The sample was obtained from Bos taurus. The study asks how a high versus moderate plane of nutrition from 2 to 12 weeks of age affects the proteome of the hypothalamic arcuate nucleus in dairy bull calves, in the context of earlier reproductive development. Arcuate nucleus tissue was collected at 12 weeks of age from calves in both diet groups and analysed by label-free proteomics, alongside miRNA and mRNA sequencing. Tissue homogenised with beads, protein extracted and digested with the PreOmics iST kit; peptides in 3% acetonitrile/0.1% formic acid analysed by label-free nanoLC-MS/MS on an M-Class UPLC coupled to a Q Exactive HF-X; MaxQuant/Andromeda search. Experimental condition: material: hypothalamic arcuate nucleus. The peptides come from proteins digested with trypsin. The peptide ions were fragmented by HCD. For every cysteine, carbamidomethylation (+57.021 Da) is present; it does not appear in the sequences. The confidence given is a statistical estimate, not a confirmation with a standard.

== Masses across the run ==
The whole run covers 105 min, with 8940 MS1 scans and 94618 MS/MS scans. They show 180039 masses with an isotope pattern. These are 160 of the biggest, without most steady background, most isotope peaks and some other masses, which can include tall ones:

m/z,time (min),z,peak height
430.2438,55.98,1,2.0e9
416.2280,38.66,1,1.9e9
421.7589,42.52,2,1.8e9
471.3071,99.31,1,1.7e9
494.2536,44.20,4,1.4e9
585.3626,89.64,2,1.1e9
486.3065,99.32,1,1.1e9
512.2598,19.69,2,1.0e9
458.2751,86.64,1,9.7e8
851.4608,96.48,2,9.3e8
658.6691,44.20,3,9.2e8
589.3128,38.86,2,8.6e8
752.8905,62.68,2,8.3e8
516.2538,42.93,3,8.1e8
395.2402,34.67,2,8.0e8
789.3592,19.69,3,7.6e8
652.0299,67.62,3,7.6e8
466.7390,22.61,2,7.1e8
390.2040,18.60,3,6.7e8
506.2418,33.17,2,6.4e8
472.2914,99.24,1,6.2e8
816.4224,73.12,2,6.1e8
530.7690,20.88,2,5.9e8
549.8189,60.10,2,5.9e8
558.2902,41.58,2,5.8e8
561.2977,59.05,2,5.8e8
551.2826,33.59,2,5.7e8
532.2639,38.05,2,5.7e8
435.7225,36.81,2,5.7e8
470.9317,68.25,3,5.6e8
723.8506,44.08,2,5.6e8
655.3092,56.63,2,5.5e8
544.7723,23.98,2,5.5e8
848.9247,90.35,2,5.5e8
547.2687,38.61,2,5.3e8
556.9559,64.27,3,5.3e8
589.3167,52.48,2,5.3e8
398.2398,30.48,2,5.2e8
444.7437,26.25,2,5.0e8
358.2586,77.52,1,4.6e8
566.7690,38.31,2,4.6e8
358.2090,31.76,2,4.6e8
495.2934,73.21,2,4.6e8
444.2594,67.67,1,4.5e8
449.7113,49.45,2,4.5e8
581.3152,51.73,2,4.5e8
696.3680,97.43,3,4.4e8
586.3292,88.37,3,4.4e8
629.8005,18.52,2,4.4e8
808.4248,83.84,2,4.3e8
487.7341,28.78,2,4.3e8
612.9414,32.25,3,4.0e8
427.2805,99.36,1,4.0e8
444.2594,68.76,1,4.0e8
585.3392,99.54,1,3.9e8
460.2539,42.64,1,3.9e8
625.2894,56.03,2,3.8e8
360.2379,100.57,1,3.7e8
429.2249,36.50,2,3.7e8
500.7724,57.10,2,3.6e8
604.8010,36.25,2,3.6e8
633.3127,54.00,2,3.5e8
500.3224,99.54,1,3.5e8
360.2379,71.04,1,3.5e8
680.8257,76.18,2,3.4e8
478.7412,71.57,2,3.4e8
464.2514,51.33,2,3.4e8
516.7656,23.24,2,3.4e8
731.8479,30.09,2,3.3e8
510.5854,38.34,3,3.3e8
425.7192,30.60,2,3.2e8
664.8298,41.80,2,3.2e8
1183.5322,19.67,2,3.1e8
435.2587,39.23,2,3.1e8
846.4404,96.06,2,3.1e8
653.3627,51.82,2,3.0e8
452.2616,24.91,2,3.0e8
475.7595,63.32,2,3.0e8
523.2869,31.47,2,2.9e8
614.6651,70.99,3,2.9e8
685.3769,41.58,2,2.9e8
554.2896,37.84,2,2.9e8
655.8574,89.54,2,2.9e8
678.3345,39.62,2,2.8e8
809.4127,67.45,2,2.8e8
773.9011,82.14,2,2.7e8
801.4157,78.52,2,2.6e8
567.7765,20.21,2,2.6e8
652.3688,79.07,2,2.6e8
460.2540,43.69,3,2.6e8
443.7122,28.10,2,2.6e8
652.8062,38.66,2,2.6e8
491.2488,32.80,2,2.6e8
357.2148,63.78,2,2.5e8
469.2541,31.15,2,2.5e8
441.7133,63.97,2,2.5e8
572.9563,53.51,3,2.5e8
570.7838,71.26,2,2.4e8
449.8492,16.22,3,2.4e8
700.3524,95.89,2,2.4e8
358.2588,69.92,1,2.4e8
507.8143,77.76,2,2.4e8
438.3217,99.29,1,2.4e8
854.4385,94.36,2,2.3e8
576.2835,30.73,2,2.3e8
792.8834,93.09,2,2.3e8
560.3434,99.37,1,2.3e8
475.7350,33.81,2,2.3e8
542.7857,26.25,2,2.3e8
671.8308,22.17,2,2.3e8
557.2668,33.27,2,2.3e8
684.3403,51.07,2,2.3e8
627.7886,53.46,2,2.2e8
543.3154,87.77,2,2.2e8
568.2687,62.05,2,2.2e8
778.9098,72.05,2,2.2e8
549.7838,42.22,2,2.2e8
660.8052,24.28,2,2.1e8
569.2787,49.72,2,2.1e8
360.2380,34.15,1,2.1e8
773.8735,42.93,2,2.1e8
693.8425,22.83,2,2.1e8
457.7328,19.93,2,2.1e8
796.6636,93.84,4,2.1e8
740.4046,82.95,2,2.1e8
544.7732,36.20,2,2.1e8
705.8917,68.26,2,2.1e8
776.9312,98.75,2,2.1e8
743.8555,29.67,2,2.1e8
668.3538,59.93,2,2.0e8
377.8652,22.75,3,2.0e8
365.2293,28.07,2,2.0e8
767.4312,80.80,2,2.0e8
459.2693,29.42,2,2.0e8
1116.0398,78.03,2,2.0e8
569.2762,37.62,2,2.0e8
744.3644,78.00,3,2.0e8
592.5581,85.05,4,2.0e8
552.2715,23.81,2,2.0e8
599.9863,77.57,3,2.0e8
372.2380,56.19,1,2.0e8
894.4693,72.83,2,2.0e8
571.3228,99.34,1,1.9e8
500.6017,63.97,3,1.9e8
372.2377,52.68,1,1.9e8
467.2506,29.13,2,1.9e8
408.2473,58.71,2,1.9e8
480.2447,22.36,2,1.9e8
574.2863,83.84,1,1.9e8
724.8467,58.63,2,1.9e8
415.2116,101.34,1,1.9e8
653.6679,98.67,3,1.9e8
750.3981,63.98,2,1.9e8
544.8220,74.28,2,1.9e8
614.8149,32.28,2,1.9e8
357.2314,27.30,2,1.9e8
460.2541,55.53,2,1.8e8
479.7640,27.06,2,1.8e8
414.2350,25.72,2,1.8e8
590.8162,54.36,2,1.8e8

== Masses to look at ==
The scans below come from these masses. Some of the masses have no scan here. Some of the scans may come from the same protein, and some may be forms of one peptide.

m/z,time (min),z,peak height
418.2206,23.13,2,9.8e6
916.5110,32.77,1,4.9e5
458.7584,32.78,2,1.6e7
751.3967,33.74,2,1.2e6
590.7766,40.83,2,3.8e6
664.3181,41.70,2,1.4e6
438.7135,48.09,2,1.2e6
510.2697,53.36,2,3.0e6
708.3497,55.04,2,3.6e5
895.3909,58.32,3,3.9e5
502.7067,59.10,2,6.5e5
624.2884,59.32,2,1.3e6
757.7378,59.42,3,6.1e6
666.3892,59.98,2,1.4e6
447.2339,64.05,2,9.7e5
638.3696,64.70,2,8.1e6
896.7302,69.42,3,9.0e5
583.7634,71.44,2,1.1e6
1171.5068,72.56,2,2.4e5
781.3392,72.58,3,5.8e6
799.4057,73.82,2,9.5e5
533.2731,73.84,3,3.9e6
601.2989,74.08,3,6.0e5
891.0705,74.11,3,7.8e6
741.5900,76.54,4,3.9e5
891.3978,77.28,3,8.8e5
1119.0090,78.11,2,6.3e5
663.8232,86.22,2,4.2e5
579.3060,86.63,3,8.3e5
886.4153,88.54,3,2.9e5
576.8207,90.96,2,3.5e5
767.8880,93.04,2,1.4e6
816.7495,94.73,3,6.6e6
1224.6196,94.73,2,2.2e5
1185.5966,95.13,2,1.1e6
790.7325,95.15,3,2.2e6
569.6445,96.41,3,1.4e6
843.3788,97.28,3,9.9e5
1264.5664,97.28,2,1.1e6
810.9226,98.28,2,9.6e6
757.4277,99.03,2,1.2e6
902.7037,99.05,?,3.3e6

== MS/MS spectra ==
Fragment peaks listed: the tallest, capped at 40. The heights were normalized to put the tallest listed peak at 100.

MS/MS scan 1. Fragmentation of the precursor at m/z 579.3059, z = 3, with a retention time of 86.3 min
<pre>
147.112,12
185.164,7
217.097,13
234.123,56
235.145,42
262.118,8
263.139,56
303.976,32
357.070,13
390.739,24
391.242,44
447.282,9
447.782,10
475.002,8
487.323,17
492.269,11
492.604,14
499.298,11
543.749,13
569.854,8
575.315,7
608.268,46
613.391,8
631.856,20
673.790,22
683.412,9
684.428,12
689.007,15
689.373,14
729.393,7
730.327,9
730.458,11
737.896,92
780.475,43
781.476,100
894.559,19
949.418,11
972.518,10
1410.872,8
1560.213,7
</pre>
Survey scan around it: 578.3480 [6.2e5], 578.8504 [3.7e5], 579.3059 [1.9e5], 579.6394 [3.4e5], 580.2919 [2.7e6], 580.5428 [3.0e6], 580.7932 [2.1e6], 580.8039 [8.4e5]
Candidate: NFPDLDRIVYINEK
Confidence: fairly confident, 90%
Assigned peaks: y12(2+) (737.896); a2 (234.123); y10(2+) (631.856); y11(2+) (689.373); y12(3+) isotope (492.604); y1 (147.112); y12(3+) (492.269); b2 (262.118); y9(2+) (575.315)

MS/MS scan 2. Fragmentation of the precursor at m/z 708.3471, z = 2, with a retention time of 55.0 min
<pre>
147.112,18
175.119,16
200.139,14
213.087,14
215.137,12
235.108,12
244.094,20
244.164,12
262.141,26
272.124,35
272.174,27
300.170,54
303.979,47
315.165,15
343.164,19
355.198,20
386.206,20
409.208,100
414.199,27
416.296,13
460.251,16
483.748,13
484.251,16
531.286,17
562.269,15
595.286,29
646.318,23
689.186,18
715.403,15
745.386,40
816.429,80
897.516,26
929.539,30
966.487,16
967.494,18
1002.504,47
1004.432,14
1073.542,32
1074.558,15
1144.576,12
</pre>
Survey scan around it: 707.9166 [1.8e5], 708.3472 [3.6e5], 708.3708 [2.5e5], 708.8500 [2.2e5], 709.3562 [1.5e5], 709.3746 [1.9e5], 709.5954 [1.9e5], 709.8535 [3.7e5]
Candidate: GDVAAWAVDAGQQK
Confidence: confident, 99%
Assigned peaks: y8 (816.429); y9 (1002.504); y7 (745.386); b3 (272.124); y10 (1073.542); b5 (414.199); y6 (646.318); y3-NH3 (386.206); internal DAG (244.094); b4 (343.164); y1 (147.112); y5 (531.286); y4 (460.251); a4 (315.165); y11 (1144.576)

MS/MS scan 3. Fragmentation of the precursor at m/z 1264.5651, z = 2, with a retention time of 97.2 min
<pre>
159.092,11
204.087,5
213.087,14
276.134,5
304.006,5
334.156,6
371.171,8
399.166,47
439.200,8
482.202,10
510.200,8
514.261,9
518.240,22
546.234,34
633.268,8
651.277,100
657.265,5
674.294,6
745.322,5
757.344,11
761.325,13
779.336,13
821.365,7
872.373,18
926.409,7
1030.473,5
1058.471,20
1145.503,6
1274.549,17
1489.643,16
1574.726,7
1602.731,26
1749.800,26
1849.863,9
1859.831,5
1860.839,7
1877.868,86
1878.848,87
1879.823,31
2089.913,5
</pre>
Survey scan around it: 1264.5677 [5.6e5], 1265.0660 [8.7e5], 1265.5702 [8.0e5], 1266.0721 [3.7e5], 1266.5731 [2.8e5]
Candidate: LREDQDDSVSESQIFQPDWFS
Confidence: confident, 99%
Assigned peaks: y5 (651.277); b16 (1877.868); internal PDW (399.166); internal PDWF (546.234); b14 (1602.731); b15 (1749.800); b9 (1058.471); b7 (872.373); b11 (1274.549); b13 (1489.643); internal PD (213.087); y6-H2O (761.325); y6 (779.336); b6 (757.344); immonium W (159.092); a16 (1849.863); b4 (514.261); y5-H2O (633.268); y3 (439.200); y7 (926.409); a14 (1574.726); b16-NH3 (1860.839); internal WF (334.156); b10 (1145.503); b13(2+) (745.322); b18 (2089.913); a9 (1030.473); internal FQ (276.134); b16-H2O (1859.831)

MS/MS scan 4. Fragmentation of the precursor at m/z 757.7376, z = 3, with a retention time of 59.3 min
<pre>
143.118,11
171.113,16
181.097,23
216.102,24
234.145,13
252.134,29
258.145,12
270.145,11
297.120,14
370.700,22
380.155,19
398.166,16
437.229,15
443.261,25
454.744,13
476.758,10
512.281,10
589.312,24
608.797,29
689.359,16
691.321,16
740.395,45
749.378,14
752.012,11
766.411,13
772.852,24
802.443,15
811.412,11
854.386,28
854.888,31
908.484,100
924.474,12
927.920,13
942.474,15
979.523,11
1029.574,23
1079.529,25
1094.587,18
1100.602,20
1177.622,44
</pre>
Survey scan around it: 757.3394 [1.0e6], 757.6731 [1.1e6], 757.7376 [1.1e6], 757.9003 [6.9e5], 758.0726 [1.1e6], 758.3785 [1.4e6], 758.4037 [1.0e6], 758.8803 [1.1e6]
Candidate: not identified

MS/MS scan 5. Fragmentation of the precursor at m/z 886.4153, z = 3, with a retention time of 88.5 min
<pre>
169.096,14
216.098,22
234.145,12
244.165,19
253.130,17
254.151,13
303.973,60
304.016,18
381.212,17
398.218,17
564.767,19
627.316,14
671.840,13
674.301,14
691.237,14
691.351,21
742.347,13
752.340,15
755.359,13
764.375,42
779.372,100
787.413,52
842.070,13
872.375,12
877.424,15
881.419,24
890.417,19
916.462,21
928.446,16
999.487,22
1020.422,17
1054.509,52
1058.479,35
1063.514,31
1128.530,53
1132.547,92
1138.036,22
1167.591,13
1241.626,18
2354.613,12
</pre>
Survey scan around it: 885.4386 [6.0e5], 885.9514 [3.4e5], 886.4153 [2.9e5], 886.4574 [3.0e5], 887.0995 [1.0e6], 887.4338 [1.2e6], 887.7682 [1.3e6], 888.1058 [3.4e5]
Candidate: LREDQDDSVSESQIFQPDWFSK picked at isotope +1
Confidence: fairly confident, 90%
Assigned peaks: y6 (779.372); y8 (1054.509); b9 (1058.479); y7-NH3 (890.417); y3 (381.212); y9 (1167.591); b7 (872.375); y2 (234.145)

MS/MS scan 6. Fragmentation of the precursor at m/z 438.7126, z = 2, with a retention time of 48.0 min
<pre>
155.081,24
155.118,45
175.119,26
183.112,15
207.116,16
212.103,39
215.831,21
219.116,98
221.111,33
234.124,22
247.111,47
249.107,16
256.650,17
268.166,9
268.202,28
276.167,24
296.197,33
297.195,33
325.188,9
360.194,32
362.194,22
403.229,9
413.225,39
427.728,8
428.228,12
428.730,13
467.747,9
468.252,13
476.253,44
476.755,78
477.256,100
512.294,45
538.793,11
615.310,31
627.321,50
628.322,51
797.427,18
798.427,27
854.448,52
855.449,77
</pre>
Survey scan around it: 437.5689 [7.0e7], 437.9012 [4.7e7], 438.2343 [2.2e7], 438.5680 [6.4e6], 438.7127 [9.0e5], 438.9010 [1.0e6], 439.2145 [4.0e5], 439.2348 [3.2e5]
Candidate: NFPDLDR
Confidence: fairly confident, 90%
Assigned peaks: y5 (615.310); y1 (175.119); a2 (234.124); y3 (403.229)

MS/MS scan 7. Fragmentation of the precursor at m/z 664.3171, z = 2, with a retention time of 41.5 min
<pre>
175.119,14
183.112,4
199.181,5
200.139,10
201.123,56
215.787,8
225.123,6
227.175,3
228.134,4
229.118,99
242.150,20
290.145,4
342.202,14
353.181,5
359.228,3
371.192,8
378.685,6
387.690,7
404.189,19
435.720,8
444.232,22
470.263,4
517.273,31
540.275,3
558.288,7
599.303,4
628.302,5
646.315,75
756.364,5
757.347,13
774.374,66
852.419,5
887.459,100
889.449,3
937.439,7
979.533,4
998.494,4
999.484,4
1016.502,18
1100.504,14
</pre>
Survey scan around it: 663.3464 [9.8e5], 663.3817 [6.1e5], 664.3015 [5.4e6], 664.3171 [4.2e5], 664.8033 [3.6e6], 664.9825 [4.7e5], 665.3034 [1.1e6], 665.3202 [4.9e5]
Candidate: NIYNQEEYVR
Confidence: fairly confident, 90%
Assigned peaks: y8 (1100.504); y1 (175.119); a2 (200.139); y7 (937.439); b2 (228.134)

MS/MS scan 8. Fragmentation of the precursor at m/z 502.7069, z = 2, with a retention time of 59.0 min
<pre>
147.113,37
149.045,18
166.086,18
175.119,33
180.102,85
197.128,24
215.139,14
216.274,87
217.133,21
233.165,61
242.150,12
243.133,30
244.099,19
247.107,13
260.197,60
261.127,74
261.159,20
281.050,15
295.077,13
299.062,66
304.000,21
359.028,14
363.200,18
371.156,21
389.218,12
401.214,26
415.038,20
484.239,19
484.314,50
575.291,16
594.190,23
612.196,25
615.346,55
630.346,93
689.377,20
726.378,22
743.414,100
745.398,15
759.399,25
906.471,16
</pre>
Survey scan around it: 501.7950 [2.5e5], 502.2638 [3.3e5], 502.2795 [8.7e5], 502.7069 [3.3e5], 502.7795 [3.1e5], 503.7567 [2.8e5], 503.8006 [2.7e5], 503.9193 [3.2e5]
Candidate: M(+15.99)M(+15.99)SETLNF
Confidence: fairly confident, 90%
Assigned peaks: b5 (612.196); b5-H2O (594.190); y1 (166.086); b2 (295.077)

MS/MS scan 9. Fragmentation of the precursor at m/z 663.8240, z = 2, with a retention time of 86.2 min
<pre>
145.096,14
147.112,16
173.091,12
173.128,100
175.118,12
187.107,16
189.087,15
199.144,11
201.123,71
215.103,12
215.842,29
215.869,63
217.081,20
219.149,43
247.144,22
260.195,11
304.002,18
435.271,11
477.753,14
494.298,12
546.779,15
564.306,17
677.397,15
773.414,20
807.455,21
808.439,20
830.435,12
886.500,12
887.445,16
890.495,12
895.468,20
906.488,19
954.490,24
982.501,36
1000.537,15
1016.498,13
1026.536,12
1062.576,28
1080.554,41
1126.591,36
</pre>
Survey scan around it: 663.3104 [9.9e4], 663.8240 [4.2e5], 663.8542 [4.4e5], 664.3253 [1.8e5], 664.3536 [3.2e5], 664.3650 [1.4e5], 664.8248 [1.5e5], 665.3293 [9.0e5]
Candidate: SEQSSMLELFR
Confidence: confident, 99%
Assigned peaks: y8 (982.501); b2 (217.081); y7 (895.468); y6 (808.439); y9-H2O(2+) (546.779); a2 (189.087); y5 (677.397); y1 (175.118); y3 (435.271)

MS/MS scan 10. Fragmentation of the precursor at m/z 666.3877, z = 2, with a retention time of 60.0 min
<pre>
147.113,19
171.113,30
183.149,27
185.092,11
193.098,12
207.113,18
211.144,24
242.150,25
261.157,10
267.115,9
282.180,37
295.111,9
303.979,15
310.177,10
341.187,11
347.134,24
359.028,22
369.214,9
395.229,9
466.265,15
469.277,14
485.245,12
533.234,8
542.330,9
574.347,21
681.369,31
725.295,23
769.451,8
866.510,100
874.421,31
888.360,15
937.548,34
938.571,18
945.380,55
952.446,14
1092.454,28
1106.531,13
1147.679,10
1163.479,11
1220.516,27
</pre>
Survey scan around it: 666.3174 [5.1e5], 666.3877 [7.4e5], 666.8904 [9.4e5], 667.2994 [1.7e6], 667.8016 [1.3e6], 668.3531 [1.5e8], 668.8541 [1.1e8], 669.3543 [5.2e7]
Candidate: PSPIAPGGLGPIQK
Confidence: fairly confident, 90%
Assigned peaks: y9 (866.510); internal PIA (282.180); y10 (937.548); y12(2+) (574.347); y1 (147.113); b5 (466.265); y10(2+) (469.277); b2 (185.092); y12 (1147.679); y5 (542.330); b4 (395.229); internal SPIA (369.214); y8 (769.451)

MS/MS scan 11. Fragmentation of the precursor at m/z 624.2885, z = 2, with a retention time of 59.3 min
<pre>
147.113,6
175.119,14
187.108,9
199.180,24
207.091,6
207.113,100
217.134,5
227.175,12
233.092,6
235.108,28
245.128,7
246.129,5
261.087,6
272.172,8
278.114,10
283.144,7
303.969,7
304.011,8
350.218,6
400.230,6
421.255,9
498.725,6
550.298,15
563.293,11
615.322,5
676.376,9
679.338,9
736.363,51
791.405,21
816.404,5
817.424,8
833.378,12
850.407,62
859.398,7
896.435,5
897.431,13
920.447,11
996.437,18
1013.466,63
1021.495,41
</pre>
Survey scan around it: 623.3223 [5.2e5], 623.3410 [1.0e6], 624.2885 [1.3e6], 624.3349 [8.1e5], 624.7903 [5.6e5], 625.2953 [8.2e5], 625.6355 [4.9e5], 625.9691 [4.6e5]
Candidate: SFYNGEEFVR
Confidence: confident, 99%
Assigned peaks: a2 (207.113); y8 (1013.466); y7 (850.407); y6 (736.363); b2 (235.108); y8-NH3 (996.437); y4 (550.298); y1 (175.119); y7-NH3 (833.378); internal YN (278.114); y5 (679.338); y3 (421.255); y8-NH3(2+) (498.725)
Likely also present: LLTEDIYQPR, charge 2, m/z 624.34; its peaks: b2 (227.175); y2 (272.172); y3 (400.230); y4 (563.293); y5 (676.376); y6 (791.405); y7 (920.447); y8 (1021.495)

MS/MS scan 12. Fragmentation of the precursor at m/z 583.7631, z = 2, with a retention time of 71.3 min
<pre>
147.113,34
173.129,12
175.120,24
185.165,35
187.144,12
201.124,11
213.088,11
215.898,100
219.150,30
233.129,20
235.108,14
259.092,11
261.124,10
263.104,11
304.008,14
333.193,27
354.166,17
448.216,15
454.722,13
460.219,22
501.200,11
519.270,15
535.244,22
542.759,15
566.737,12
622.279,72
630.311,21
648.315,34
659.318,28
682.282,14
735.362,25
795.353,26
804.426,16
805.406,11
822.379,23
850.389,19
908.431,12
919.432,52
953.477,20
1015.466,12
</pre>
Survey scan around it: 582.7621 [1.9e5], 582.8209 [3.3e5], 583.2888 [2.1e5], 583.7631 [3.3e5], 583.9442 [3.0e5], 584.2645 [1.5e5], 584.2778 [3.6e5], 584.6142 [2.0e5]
Candidate: EELM(+15.99)EWWK
Confidence: confident, 99%
Assigned peaks: y1 (147.113); y4 (648.315); y2 (333.193); y5 (795.353); y4-H2O (630.311); b3-H2O (354.166); y3 (519.270); y6(2+) (454.722); y6 (908.431); b4-H2O (501.200); b2 (259.092)
Likely also present: WHTQDLSFLSSSADR, charge 3, m/z 583.94; its peaks: y1 (175.120); y4 (448.216); y5 (535.244); y6 (622.279); y7 (735.362); b8 (1015.466)

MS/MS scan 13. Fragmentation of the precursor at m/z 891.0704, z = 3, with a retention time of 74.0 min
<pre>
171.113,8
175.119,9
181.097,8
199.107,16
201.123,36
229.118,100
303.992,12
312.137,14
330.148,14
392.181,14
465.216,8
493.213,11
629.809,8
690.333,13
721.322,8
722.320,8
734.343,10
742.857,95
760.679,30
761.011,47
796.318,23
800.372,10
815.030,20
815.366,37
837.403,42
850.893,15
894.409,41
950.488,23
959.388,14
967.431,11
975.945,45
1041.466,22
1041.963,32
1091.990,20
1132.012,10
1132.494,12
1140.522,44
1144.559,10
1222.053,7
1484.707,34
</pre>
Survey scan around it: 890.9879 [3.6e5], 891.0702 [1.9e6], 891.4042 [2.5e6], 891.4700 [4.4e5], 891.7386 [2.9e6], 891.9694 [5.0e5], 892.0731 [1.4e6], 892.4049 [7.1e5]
Candidate: VEYPTMYSTDPENGHIFNCIQR
Confidence: confident, 99%
Assigned peaks: b2 (229.118); y12(2+) (742.857); y19(3+) isotope (761.011); y16(2+) (975.945); y19(2+) (1140.522); y6 (837.403); y15(2+) (894.409); y20(3+) isotope (815.366); a2 (201.123); y12 (1484.707); y17(2+) isotope (1041.963); y19(3+) (760.679); y7 (950.488); y17(2+) (1041.466); y18(2+) (1091.990); y20(3+) (815.030); internal PT (199.107); y14(2+) (850.893); internal PTM-H2O (312.137); b3 (392.181); internal PTM (330.148); y5 (690.333); y16-NH3(2+) (967.431); internal YPTM (493.213); y9 (1144.559); y12-NH3(2+) (734.343); y13(2+) (800.372); y1 (175.119); y10(2+) (629.809); internal PT-CO (171.113); internal PT-H2O (181.097); b6 (721.322); y20(2+) (1222.053)

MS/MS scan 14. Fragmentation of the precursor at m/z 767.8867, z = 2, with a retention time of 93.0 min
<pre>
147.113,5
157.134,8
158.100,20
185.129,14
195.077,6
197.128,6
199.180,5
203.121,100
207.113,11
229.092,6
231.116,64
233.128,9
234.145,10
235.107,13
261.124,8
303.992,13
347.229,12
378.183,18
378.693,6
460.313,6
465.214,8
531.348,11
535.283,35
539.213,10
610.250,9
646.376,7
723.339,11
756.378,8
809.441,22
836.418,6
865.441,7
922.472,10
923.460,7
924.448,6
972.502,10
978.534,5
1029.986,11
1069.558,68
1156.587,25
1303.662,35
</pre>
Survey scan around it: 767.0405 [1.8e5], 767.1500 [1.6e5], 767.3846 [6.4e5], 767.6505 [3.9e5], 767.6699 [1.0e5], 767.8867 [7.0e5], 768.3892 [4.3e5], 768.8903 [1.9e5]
Candidate: MVFSPYYDAILSK picked at isotope +1
Confidence: confident, 99%
Assigned peaks: a2 (203.121); y9 (1069.558); b2 (231.116); y9(2+) (535.283); y11 (1303.662); y10 (1156.587); y7 (809.441); b3 (378.183); internal AI (185.129); internal FS (235.107); y3 (347.229); y5 (531.348); internal FS-CO (207.113); internal PYYDAI (723.339); y2 (234.145); y8 (972.502); internal PYYD (539.213); internal PY-CO (233.128); internal PYYDA (610.250); internal AI-CO (157.134); b4 (465.214); internal PY (261.124); y6 (646.376); y4 (460.313); y1 (147.113)

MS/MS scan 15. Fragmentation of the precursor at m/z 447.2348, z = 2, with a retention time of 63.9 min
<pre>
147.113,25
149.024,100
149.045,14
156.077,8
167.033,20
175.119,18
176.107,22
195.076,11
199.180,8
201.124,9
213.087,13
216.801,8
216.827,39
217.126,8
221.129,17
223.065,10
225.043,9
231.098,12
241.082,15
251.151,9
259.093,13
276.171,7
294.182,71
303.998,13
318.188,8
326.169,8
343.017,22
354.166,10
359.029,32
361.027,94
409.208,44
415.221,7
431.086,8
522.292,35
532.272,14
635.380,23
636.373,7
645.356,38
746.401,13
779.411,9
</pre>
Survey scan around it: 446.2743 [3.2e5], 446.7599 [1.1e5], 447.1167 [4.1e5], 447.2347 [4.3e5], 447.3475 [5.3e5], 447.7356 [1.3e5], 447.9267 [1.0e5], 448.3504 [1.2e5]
Candidate: EELLDFK
Confidence: confident, 99%
Assigned peaks: y2 (294.182); y3 (409.208); y4 (522.292); y1 (147.113); y5 (635.380); b2-H2O (241.082); y6-H2O (746.401); b2 (259.093); a2 (231.098); b3-H2O (354.166); y5(2+) (318.188); y2-H2O (276.171)

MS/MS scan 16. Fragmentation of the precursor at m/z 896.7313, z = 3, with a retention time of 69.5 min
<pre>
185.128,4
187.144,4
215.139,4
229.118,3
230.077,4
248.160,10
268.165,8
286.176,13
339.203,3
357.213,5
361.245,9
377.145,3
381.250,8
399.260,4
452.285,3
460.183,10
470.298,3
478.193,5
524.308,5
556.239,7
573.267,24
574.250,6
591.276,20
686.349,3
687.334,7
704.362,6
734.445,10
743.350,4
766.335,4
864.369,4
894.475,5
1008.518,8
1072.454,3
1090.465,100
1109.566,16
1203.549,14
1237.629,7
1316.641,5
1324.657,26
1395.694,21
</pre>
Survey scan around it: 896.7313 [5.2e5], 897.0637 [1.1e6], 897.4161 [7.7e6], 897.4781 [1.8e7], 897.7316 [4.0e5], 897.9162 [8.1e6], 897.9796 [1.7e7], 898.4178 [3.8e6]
Candidate: VEYPTM(+15.99)YSTDPEN(+0.98)GHIFNCIQR
Confidence: doubtful, 25%
Assigned peaks: y12(2+) (743.350); y19(3+) (766.335); b2 (229.118)

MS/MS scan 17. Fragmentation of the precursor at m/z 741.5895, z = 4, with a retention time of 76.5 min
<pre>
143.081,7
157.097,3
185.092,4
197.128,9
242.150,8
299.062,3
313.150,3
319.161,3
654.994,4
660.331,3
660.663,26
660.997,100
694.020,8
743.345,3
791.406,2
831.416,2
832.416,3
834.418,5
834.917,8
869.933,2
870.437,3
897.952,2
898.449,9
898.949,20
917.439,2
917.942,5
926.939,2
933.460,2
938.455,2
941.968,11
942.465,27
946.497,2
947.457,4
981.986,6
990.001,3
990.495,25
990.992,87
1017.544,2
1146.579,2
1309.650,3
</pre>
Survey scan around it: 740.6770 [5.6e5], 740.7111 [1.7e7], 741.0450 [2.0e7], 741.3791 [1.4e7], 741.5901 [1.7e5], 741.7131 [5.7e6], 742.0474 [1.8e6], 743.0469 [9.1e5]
Candidate: unidentified

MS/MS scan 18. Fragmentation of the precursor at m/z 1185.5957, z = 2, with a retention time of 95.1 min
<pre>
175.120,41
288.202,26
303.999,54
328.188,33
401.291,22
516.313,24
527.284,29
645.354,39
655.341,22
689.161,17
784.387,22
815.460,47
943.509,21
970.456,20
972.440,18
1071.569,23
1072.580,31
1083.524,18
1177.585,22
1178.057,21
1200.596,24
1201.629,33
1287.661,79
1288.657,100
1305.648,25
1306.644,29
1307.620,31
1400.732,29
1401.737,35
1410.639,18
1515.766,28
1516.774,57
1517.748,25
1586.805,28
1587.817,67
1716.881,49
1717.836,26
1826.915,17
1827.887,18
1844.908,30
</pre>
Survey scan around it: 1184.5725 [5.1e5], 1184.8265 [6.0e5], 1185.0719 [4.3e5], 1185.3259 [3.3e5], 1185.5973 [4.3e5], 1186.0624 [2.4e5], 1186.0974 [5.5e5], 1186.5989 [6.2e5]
Candidate: LDVAQQEADLSEQQGLEDLLR
Confidence: confident, 99%
Assigned peaks: y11 isotope (1288.657); y11 (1287.661); y7 (815.460); y1 (175.120); y5 (645.354); y12 isotope (1401.737); b3 (328.188); b5 (527.284); y12 (1400.732); y13 (1515.766); y14 (1586.805); y2 (288.202); y4 (516.313); y9 (1071.569); b6 (655.341); y3 (401.291); b7 (784.387); y8 (943.509); b9 (970.456); b13-NH3 (1410.639); b10 (1083.524)

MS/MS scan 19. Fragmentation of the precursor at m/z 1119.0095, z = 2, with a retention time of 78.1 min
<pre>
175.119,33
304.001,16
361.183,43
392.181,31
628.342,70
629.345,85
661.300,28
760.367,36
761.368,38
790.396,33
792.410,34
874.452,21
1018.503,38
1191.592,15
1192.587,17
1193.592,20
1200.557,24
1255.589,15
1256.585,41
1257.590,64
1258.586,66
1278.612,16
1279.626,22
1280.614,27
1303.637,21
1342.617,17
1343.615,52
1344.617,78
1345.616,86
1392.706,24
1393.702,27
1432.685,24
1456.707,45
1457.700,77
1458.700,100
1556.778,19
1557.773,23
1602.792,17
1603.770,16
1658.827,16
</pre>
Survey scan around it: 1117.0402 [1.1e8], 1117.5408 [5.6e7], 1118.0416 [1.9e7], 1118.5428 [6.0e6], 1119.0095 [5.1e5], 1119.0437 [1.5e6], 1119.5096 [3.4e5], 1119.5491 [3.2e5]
Candidate: SSDSEQGLEDAVEVSDEALQK picked at isotope +1
Confidence: fairly confident, 90%
Assigned peaks: y9 (1018.503); y7 (790.396); y13 (1432.685); y12 (1303.637); y15 (1602.792)

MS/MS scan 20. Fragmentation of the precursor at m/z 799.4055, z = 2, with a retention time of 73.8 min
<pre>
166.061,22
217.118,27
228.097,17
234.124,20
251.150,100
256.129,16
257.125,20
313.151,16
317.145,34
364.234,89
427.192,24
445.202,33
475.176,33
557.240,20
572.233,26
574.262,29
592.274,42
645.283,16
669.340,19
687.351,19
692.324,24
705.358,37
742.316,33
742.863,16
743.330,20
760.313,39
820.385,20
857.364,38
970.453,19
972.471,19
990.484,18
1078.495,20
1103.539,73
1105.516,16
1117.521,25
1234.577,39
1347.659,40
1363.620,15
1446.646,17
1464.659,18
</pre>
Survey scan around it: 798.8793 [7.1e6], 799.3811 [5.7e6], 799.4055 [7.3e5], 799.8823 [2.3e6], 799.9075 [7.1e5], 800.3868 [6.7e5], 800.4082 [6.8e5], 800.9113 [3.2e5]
Candidate: IHIMPSLNPDGFEK
Confidence: fairly confident, 90%
Assigned peaks: b2 (251.150); b3 (364.234); y10 (1103.539); y12 (1347.659); y11 (1234.577); y6 (692.324); y13(2+) (742.863)

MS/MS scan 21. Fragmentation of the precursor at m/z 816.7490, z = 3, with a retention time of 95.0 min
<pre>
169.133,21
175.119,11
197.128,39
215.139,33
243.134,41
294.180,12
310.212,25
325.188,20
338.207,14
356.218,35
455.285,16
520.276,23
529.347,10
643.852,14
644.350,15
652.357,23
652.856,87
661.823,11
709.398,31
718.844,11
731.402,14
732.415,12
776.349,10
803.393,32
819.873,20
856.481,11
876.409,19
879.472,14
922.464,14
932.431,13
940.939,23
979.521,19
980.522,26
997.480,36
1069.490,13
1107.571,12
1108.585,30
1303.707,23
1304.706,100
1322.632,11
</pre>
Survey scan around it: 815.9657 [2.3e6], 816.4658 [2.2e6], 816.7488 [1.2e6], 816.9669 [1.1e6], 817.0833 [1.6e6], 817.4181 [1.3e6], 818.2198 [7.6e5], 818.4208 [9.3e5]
Candidate: ELLVLELSDNPGVHEPGEPEFK
Confidence: confident, 99%
Assigned peaks: b2 (243.134); y18(2+) (997.480); b3 (356.218); a2 (215.139); y7 (803.393); b10-H2O (1108.585); y4 (520.276); y17(2+) (940.939); y15(2+) (819.873); y16(2+) (876.409); b4 (455.285); b3-H2O (338.207); y9 (1069.490); y8 (932.431); y2 (294.180); y12 (1322.632); y13(2+) (718.844); y12(2+) (661.823); y14(2+) (776.349)

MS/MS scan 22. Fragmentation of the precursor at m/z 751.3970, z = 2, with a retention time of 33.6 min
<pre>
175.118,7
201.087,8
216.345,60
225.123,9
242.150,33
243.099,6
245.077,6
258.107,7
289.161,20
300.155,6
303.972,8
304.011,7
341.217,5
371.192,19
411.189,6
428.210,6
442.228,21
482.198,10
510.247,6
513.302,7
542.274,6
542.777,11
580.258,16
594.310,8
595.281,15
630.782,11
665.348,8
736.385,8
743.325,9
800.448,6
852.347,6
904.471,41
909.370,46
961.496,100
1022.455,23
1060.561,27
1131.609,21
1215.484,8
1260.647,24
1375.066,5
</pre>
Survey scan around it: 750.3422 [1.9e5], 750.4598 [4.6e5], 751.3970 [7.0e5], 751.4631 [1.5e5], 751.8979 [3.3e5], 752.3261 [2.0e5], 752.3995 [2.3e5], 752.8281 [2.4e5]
Candidate: LQEAVGPAAASTATSK
Confidence: confident, 99%
Assigned peaks: y11 (961.496); y10 (904.471); b2 (242.150); y12 (1060.561); y14 (1260.647); b4 (442.228); y13 (1131.609); b3 (371.192); b2-NH3 (225.123); internal EA (201.087); y6 (594.310); y7 (665.348); y8 (736.385); internal QE (258.107); internal EAV (300.155)

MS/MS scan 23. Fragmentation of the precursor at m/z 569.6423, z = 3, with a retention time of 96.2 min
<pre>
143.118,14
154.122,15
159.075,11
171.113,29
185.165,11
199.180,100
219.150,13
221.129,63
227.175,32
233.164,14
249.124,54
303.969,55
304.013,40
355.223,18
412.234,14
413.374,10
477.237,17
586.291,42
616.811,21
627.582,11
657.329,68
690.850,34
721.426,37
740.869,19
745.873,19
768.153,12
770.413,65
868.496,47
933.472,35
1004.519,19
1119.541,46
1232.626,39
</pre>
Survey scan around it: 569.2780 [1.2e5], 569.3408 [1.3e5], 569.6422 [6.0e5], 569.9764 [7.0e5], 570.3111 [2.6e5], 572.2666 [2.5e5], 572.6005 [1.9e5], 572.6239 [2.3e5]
Candidate: ILTFLDAYLASSHQK
Confidence: confident, 99%
Assigned peaks: a2 (199.180); y6 (657.329); y7 (770.413); internal TF-CO (221.129); internal TF (249.124); y10 (1119.541); y5 (586.291); y11 (1232.626); y8 (933.472); b2 (227.175); y11(2+) (616.811); y9 (1004.519); y13(2+) (740.869); y3 (412.234); internal AS (159.075)

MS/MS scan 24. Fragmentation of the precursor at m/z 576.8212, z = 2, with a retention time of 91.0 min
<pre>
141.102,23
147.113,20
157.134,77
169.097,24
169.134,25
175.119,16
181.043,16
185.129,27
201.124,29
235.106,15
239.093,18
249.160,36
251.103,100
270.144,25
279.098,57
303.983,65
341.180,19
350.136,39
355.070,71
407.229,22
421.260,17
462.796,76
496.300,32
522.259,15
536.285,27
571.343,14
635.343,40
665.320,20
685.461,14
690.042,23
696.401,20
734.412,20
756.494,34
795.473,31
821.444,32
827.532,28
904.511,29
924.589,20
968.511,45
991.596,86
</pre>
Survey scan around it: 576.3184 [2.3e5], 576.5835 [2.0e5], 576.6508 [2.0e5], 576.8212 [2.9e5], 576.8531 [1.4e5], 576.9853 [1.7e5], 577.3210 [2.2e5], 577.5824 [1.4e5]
Candidate: AIFSVLDLM(+15.99)K
Confidence: confident, 99%
Assigned peaks: a2 (157.134); y8 (968.511); y5 (635.343); y7 (821.444); y8-CH4SO (904.511); b2 (185.129); y3 (407.229); y6 (734.412); y1 (147.113); y4 (522.259); y5-CH4SO (571.343)
Likely also present: DYAVSTVPVVDALHLK, charge 3, m/z 576.32; its peaks: b2 (279.098); b3 (350.136); y6 (696.401); y7 (795.473); y9 (991.596)

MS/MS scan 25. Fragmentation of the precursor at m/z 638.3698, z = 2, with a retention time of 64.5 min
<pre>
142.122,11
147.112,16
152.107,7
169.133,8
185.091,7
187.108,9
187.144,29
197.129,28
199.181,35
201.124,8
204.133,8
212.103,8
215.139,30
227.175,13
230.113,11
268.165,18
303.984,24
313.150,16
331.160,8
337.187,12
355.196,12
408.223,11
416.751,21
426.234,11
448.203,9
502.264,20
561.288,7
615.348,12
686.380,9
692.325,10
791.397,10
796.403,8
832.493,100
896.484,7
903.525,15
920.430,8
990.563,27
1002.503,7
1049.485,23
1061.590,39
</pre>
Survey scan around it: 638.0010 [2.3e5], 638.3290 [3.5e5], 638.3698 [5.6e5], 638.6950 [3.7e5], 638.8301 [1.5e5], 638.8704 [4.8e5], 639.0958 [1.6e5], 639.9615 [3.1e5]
Candidate: LTASAPGYLAIAK
Confidence: fairly confident, 90%
Assigned peaks: y8 (832.493); y11 (1061.590); b2 (215.139); a2 (187.144); b2-H2O (197.129); y10 (990.563); y8(2+) (416.751); internal PGYLA (502.264); b3-H2O (268.165); y1 (147.112); internal SAPG (313.150); y9 (903.525); internal PGYLAI (615.348); b4-H2O (355.196); internal ASA (230.113); b5-H2O (426.234); internal ASA-H2O (212.103); y2-NH3 (201.124); internal TASA (331.160)
Likely also present: LIEEVMIGEDK, charge 2, m/z 638.33; its peaks: b2 (227.175); y4 (448.203); y5 (561.288); y6 (692.325); y7 (791.397); y9 (1049.485)

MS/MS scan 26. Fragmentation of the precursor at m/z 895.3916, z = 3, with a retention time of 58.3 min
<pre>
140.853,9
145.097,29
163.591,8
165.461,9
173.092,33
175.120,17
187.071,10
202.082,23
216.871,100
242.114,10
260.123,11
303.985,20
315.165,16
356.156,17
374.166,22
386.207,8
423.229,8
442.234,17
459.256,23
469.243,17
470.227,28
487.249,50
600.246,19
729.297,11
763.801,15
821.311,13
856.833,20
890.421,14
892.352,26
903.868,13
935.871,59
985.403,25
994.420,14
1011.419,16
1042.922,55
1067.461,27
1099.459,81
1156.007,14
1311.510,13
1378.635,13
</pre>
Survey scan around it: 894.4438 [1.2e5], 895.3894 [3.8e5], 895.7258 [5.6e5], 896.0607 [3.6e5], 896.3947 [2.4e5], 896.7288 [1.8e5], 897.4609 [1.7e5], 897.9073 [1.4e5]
Candidate: TASNIIDVSAADSQGMEQHEYM(+15.99)DR
Confidence: confident, 99%
Assigned peaks: y19(2+) (1099.459); y16(2+) (935.871); y18(2+) (1042.922); b5 (487.249); b2 (173.092); a2 (145.097); b5-NH3 (470.227); y19-CH4SO(2+) (1067.461); y15(2+) (892.352); y17(2+) (985.403); a5 (459.256); internal SN (202.082); b4 (374.166); y14(2+) (856.833); y4 (600.246); b5-H2O (469.243); y1 (175.120); b4-H2O (356.156); internal SNI (315.165); y12(2+) (763.801); y7 (994.420); y20(2+) (1156.007); y13(2+) (821.311); y16-CH4SO(2+) (903.868); y10 (1311.510); b3 (260.123); y5 (729.297); b3-H2O (242.114); internal AD (187.071)

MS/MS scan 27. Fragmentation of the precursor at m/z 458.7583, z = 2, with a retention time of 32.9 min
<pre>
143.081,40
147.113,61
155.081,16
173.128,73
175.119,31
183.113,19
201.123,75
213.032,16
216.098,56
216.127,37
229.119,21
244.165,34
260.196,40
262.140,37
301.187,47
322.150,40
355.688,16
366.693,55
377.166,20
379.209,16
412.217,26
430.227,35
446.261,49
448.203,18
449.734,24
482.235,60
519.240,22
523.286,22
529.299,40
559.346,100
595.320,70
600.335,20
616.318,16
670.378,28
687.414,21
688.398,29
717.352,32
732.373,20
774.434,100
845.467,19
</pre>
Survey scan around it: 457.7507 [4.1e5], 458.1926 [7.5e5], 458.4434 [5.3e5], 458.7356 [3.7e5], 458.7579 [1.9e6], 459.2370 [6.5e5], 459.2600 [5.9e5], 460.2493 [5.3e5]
Candidate: AASQLGELK
Confidence: confident, 99%
Assigned peaks: y7 (774.434); y5 (559.346); y1 (147.113); y4 (446.261); b2 (143.081); y2 (260.196); y6-NH3 (670.378); y8 (845.467); y7-NH3(2+) (379.209)

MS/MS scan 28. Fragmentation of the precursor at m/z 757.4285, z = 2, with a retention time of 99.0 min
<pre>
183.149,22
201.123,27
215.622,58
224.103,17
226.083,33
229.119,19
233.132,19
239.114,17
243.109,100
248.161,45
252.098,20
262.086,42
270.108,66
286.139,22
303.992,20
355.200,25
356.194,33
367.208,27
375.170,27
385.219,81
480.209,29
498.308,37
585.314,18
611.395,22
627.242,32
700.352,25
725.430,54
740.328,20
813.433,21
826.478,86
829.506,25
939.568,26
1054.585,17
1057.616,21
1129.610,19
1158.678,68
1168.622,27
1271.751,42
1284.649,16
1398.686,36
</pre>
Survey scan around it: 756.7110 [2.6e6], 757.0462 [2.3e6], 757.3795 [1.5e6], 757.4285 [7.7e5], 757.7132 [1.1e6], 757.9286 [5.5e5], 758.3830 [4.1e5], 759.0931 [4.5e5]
Candidate: NQITEVLDLDLIK
Confidence: fairly confident, 90%
Assigned peaks: b2 (243.109); y11 (1271.751); b2-NH3 (226.083); b3 (356.194); y7 (829.506); y9 (1057.616)
Likely also present: DGPLNM(+15.99)ILDDGGDLTNLIHTK, charge 3, m/z 756.71; its peaks: y2 (248.161); b3 (270.108); y3 (385.219); y4 (498.308); y6 (725.430); y7 (826.478); y8 (939.568); y9 (1054.585); y13 (1398.686)

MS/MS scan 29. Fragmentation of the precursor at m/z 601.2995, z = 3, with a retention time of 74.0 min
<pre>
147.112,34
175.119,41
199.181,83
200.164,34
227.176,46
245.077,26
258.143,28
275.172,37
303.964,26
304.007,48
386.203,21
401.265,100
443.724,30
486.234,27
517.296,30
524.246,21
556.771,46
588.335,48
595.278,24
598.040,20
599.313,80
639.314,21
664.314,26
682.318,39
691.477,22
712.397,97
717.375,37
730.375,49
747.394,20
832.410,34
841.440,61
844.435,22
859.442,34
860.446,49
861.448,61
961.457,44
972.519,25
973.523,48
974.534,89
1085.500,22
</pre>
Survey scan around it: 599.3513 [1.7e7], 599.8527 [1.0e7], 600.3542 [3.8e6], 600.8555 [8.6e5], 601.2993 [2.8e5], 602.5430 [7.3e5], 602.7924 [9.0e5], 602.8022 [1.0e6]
Candidate: DVRDLLEEDEALEQK
Confidence: confident, 99%
Assigned peaks: b6 (712.397); b5 (599.313); b7 (841.440); y5 (588.335); y2 (275.172); y6 (717.375); y7 (832.410); y1 (147.112); y4 (517.296); y2-NH3 (258.143); b4 (486.234); b9 (1085.500); y3-H2O (386.203)

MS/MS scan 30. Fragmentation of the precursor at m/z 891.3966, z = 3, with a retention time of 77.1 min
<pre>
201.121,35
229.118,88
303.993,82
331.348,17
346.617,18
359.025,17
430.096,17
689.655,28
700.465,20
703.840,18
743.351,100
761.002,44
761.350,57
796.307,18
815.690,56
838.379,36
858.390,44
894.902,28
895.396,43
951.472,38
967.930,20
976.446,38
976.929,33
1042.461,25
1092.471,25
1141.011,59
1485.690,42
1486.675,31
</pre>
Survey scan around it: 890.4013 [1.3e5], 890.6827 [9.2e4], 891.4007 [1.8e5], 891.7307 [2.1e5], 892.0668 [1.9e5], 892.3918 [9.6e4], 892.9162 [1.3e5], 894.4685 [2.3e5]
Compared with scan 13, this peptide measures about 0.98 Da heavier. The peaks in common include that scan's b2. Shifted by that mass, divided by the ion's charge: scan 13's y6 to 838.379, y7 to 951.472, y12 to 1485.690, y12(2+) to 743.351, y15(2+) to 894.902.
Candidate: VEYPTMYSTDPENGHIFN(+0.98)CIQR
Confidence: tentative, 60%
Competing matches: VEYPTMYSTDPENGHIFNCIQ(+0.98)R - doubtful, 25%
Localization is not certain.
Assigned peaks under the best match: y12(2+) (743.351); b2 (229.118); y19(2+) (1141.011); y19(3+) (761.002); y15(2+) isotope (895.396); y12 (1485.690); y7 (951.472); y16(2+) (976.446); y6 (838.379); a2 (201.121); y15(2+) (894.902); y18(2+) (1092.471); y16-NH3(2+) (967.930)

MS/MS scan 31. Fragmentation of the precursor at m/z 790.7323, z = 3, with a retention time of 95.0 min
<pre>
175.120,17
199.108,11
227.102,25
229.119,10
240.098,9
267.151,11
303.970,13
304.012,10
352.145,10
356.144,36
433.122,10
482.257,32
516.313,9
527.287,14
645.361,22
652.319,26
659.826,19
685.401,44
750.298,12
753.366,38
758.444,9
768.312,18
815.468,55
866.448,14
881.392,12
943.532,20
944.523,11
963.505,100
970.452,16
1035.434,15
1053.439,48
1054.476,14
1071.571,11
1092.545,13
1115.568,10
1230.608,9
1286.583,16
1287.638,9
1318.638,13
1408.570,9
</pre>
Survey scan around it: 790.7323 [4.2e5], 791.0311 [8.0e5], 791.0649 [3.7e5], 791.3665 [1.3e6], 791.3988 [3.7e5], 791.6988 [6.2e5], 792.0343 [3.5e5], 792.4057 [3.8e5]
The same neutral mass as scan 18, in a different charge state and at about the same time. Shared peaks include that scan's b5, b9, y1, y4, y5, y7, y9 and y11.
Candidate: LDVAQQEADLSEQQGLEDLLR
Confidence: confident, 99%
Assigned peaks: y7 (815.468); y5 (645.361); y8 (943.532); y1 (175.120); b9 (970.452); b5 (527.287); y9 (1071.571); b2 (229.119); y4 (516.313); y6 (758.444); y11 (1287.638)

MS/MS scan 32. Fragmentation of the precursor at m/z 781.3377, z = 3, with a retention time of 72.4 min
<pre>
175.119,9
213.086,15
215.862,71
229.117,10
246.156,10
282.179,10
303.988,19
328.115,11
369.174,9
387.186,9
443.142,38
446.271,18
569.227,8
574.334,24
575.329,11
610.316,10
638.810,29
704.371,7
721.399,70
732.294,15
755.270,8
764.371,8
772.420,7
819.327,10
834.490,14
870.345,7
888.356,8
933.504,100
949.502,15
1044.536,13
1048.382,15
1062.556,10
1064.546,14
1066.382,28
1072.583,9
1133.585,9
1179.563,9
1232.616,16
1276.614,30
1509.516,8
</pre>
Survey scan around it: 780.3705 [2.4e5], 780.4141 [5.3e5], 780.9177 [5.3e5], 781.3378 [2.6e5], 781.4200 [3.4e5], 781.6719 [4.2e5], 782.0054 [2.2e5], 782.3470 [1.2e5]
Candidate: SGSAHEYSSCPDDDIFQSLAR
Confidence: confident, 99%
Assigned peaks: y6 (721.399); internal PDDD (443.142); y11 (1276.614); y11(2+) (638.810); b10 (1066.382); y5 (574.334); y4 (446.271); b10-H2O (1048.382); b7 (732.294); internal PD (213.086); y8 (949.502); y9 (1064.546); y7 (834.490); internal PDD (328.115); y2 (246.156); b8 (819.327); internal DI (229.117); y10 (1179.563); y1 (175.119); b6 (569.227); b9-H2O (888.356); y6-NH3 (704.371)

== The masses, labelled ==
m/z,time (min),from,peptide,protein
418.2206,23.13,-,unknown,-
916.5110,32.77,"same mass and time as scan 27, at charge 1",AASQLGELK,CPE
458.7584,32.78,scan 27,AASQLGELK,CPE
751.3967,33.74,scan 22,LQEAVGPAAASTATSK,PTPN23
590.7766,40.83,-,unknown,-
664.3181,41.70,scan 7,NIYNQEEYVR,a variant or close relative of HLA-DRB3
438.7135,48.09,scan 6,NFPDLDR,CPE
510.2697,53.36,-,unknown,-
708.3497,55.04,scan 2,GDVAAWAVDAGQQK,Thyrotropin releasing hormone (A0A2V2)
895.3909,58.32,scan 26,TASNIIDVSAADSQGMEQHEYM(+15.99)DR,LAMTOR1
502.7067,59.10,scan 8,M(+15.99)M(+15.99)SETLNF,CPE
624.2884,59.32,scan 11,SFYNGEEFVR,a variant or close relative of HLA-DRB3
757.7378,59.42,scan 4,unknown,-
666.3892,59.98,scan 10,PSPIAPGGLGPIQK,TCP11L1
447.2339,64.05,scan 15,EELLDFK,PTER
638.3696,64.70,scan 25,LTASAPGYLAIAK,CPE
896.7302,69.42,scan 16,VEYPTM(+15.99)YSTDPEN(+0.98)GHIFNCIQR (only a guess),"MGST3, if the peptide is right"
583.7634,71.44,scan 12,EELM(+15.99)EWWK,CPE
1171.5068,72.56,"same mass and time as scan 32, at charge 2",SGSAHEYSSCPDDDIFQSLAR,CPE
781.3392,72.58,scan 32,SGSAHEYSSCPDDDIFQSLAR,CPE
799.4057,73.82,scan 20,IHIMPSLNPDGFEK,CPE
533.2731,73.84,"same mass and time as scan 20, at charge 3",IHIMPSLNPDGFEK,CPE
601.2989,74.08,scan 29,DVRDLLEEDEALEQK,PTPN23
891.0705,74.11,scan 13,VEYPTMYSTDPENGHIFNCIQR,MGST3
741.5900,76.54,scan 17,unknown,-
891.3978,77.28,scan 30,VEYPTMYSTDPENGHIFN(+0.98)CIQR (site uncertain),MGST3
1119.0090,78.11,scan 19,SSDSEQGLEDAVEVSDEALQK picked at isotope +1,TCP11L1
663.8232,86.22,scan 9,SEQSSMLELFR,VPS53
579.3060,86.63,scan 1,NFPDLDRIVYINEK,CPE
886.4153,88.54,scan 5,LREDQDDSVSESQIFQPDWFSK picked at isotope +1,Thyrotropin releasing hormone (A0A2V2)
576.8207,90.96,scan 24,AIFSVLDLM(+15.99)K,TCP11L1
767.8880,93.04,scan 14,MVFSPYYDAILSK picked at isotope +1,TCP11L1
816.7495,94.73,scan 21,ELLVLELSDNPGVHEPGEPEFK,CPE
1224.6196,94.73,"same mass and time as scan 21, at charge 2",ELLVLELSDNPGVHEPGEPEFK,CPE
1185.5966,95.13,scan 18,LDVAQQEADLSEQQGLEDLLR,Thyrotropin releasing hormone (A0A2V2)
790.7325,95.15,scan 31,LDVAQQEADLSEQQGLEDLLR,Thyrotropin releasing hormone (A0A2V2)
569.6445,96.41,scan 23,ILTFLDAYLASSHQK,TCP11L1
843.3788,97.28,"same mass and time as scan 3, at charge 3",LREDQDDSVSESQIFQPDWFS,Thyrotropin releasing hormone (A0A2V2)
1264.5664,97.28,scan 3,LREDQDDSVSESQIFQPDWFS,Thyrotropin releasing hormone (A0A2V2)
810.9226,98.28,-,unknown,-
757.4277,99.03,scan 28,NQITEVLDLDLIK,TCP11L1
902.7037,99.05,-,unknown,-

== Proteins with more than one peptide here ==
- Scans 1, 6, 8, 12, 20, 21, 25, 27 and 32: 9 peptides of Carboxypeptidase E (CPE, P04836). These scans cover residues 86-107, 150-172, 189-202, 262-282, 420-432 and 460-475 of its 475 residues.
- Scans 2, 3, 5, 18 and 31: 4 peptides of Thyrotropin releasing hormone (A0A2V2). These scans cover residues 154-174, 189-210 and 247-260 of its 369 residues.
- Scans 7 and 11: 2 peptides of Major histocompatibility complex, class II, DR beta 3 (HLA-DRB3, A1L5C7) or of its close relatives.
- Scans 10, 14, 19, 23, 24 and 28: 6 peptides of T-complex 11 like 1 (TCP11L1, A0A3Q1LT06). These scans cover residues 18-38, 154-166, 214-223, 446-474 and 492-504 of its 509 residues.
- Scans 22 and 29: 2 peptides of Tyrosine-protein phosphatase non-receptor type 23 (PTPN23, E1BIU7). These scans cover residues 458-488 of its 1617 residues.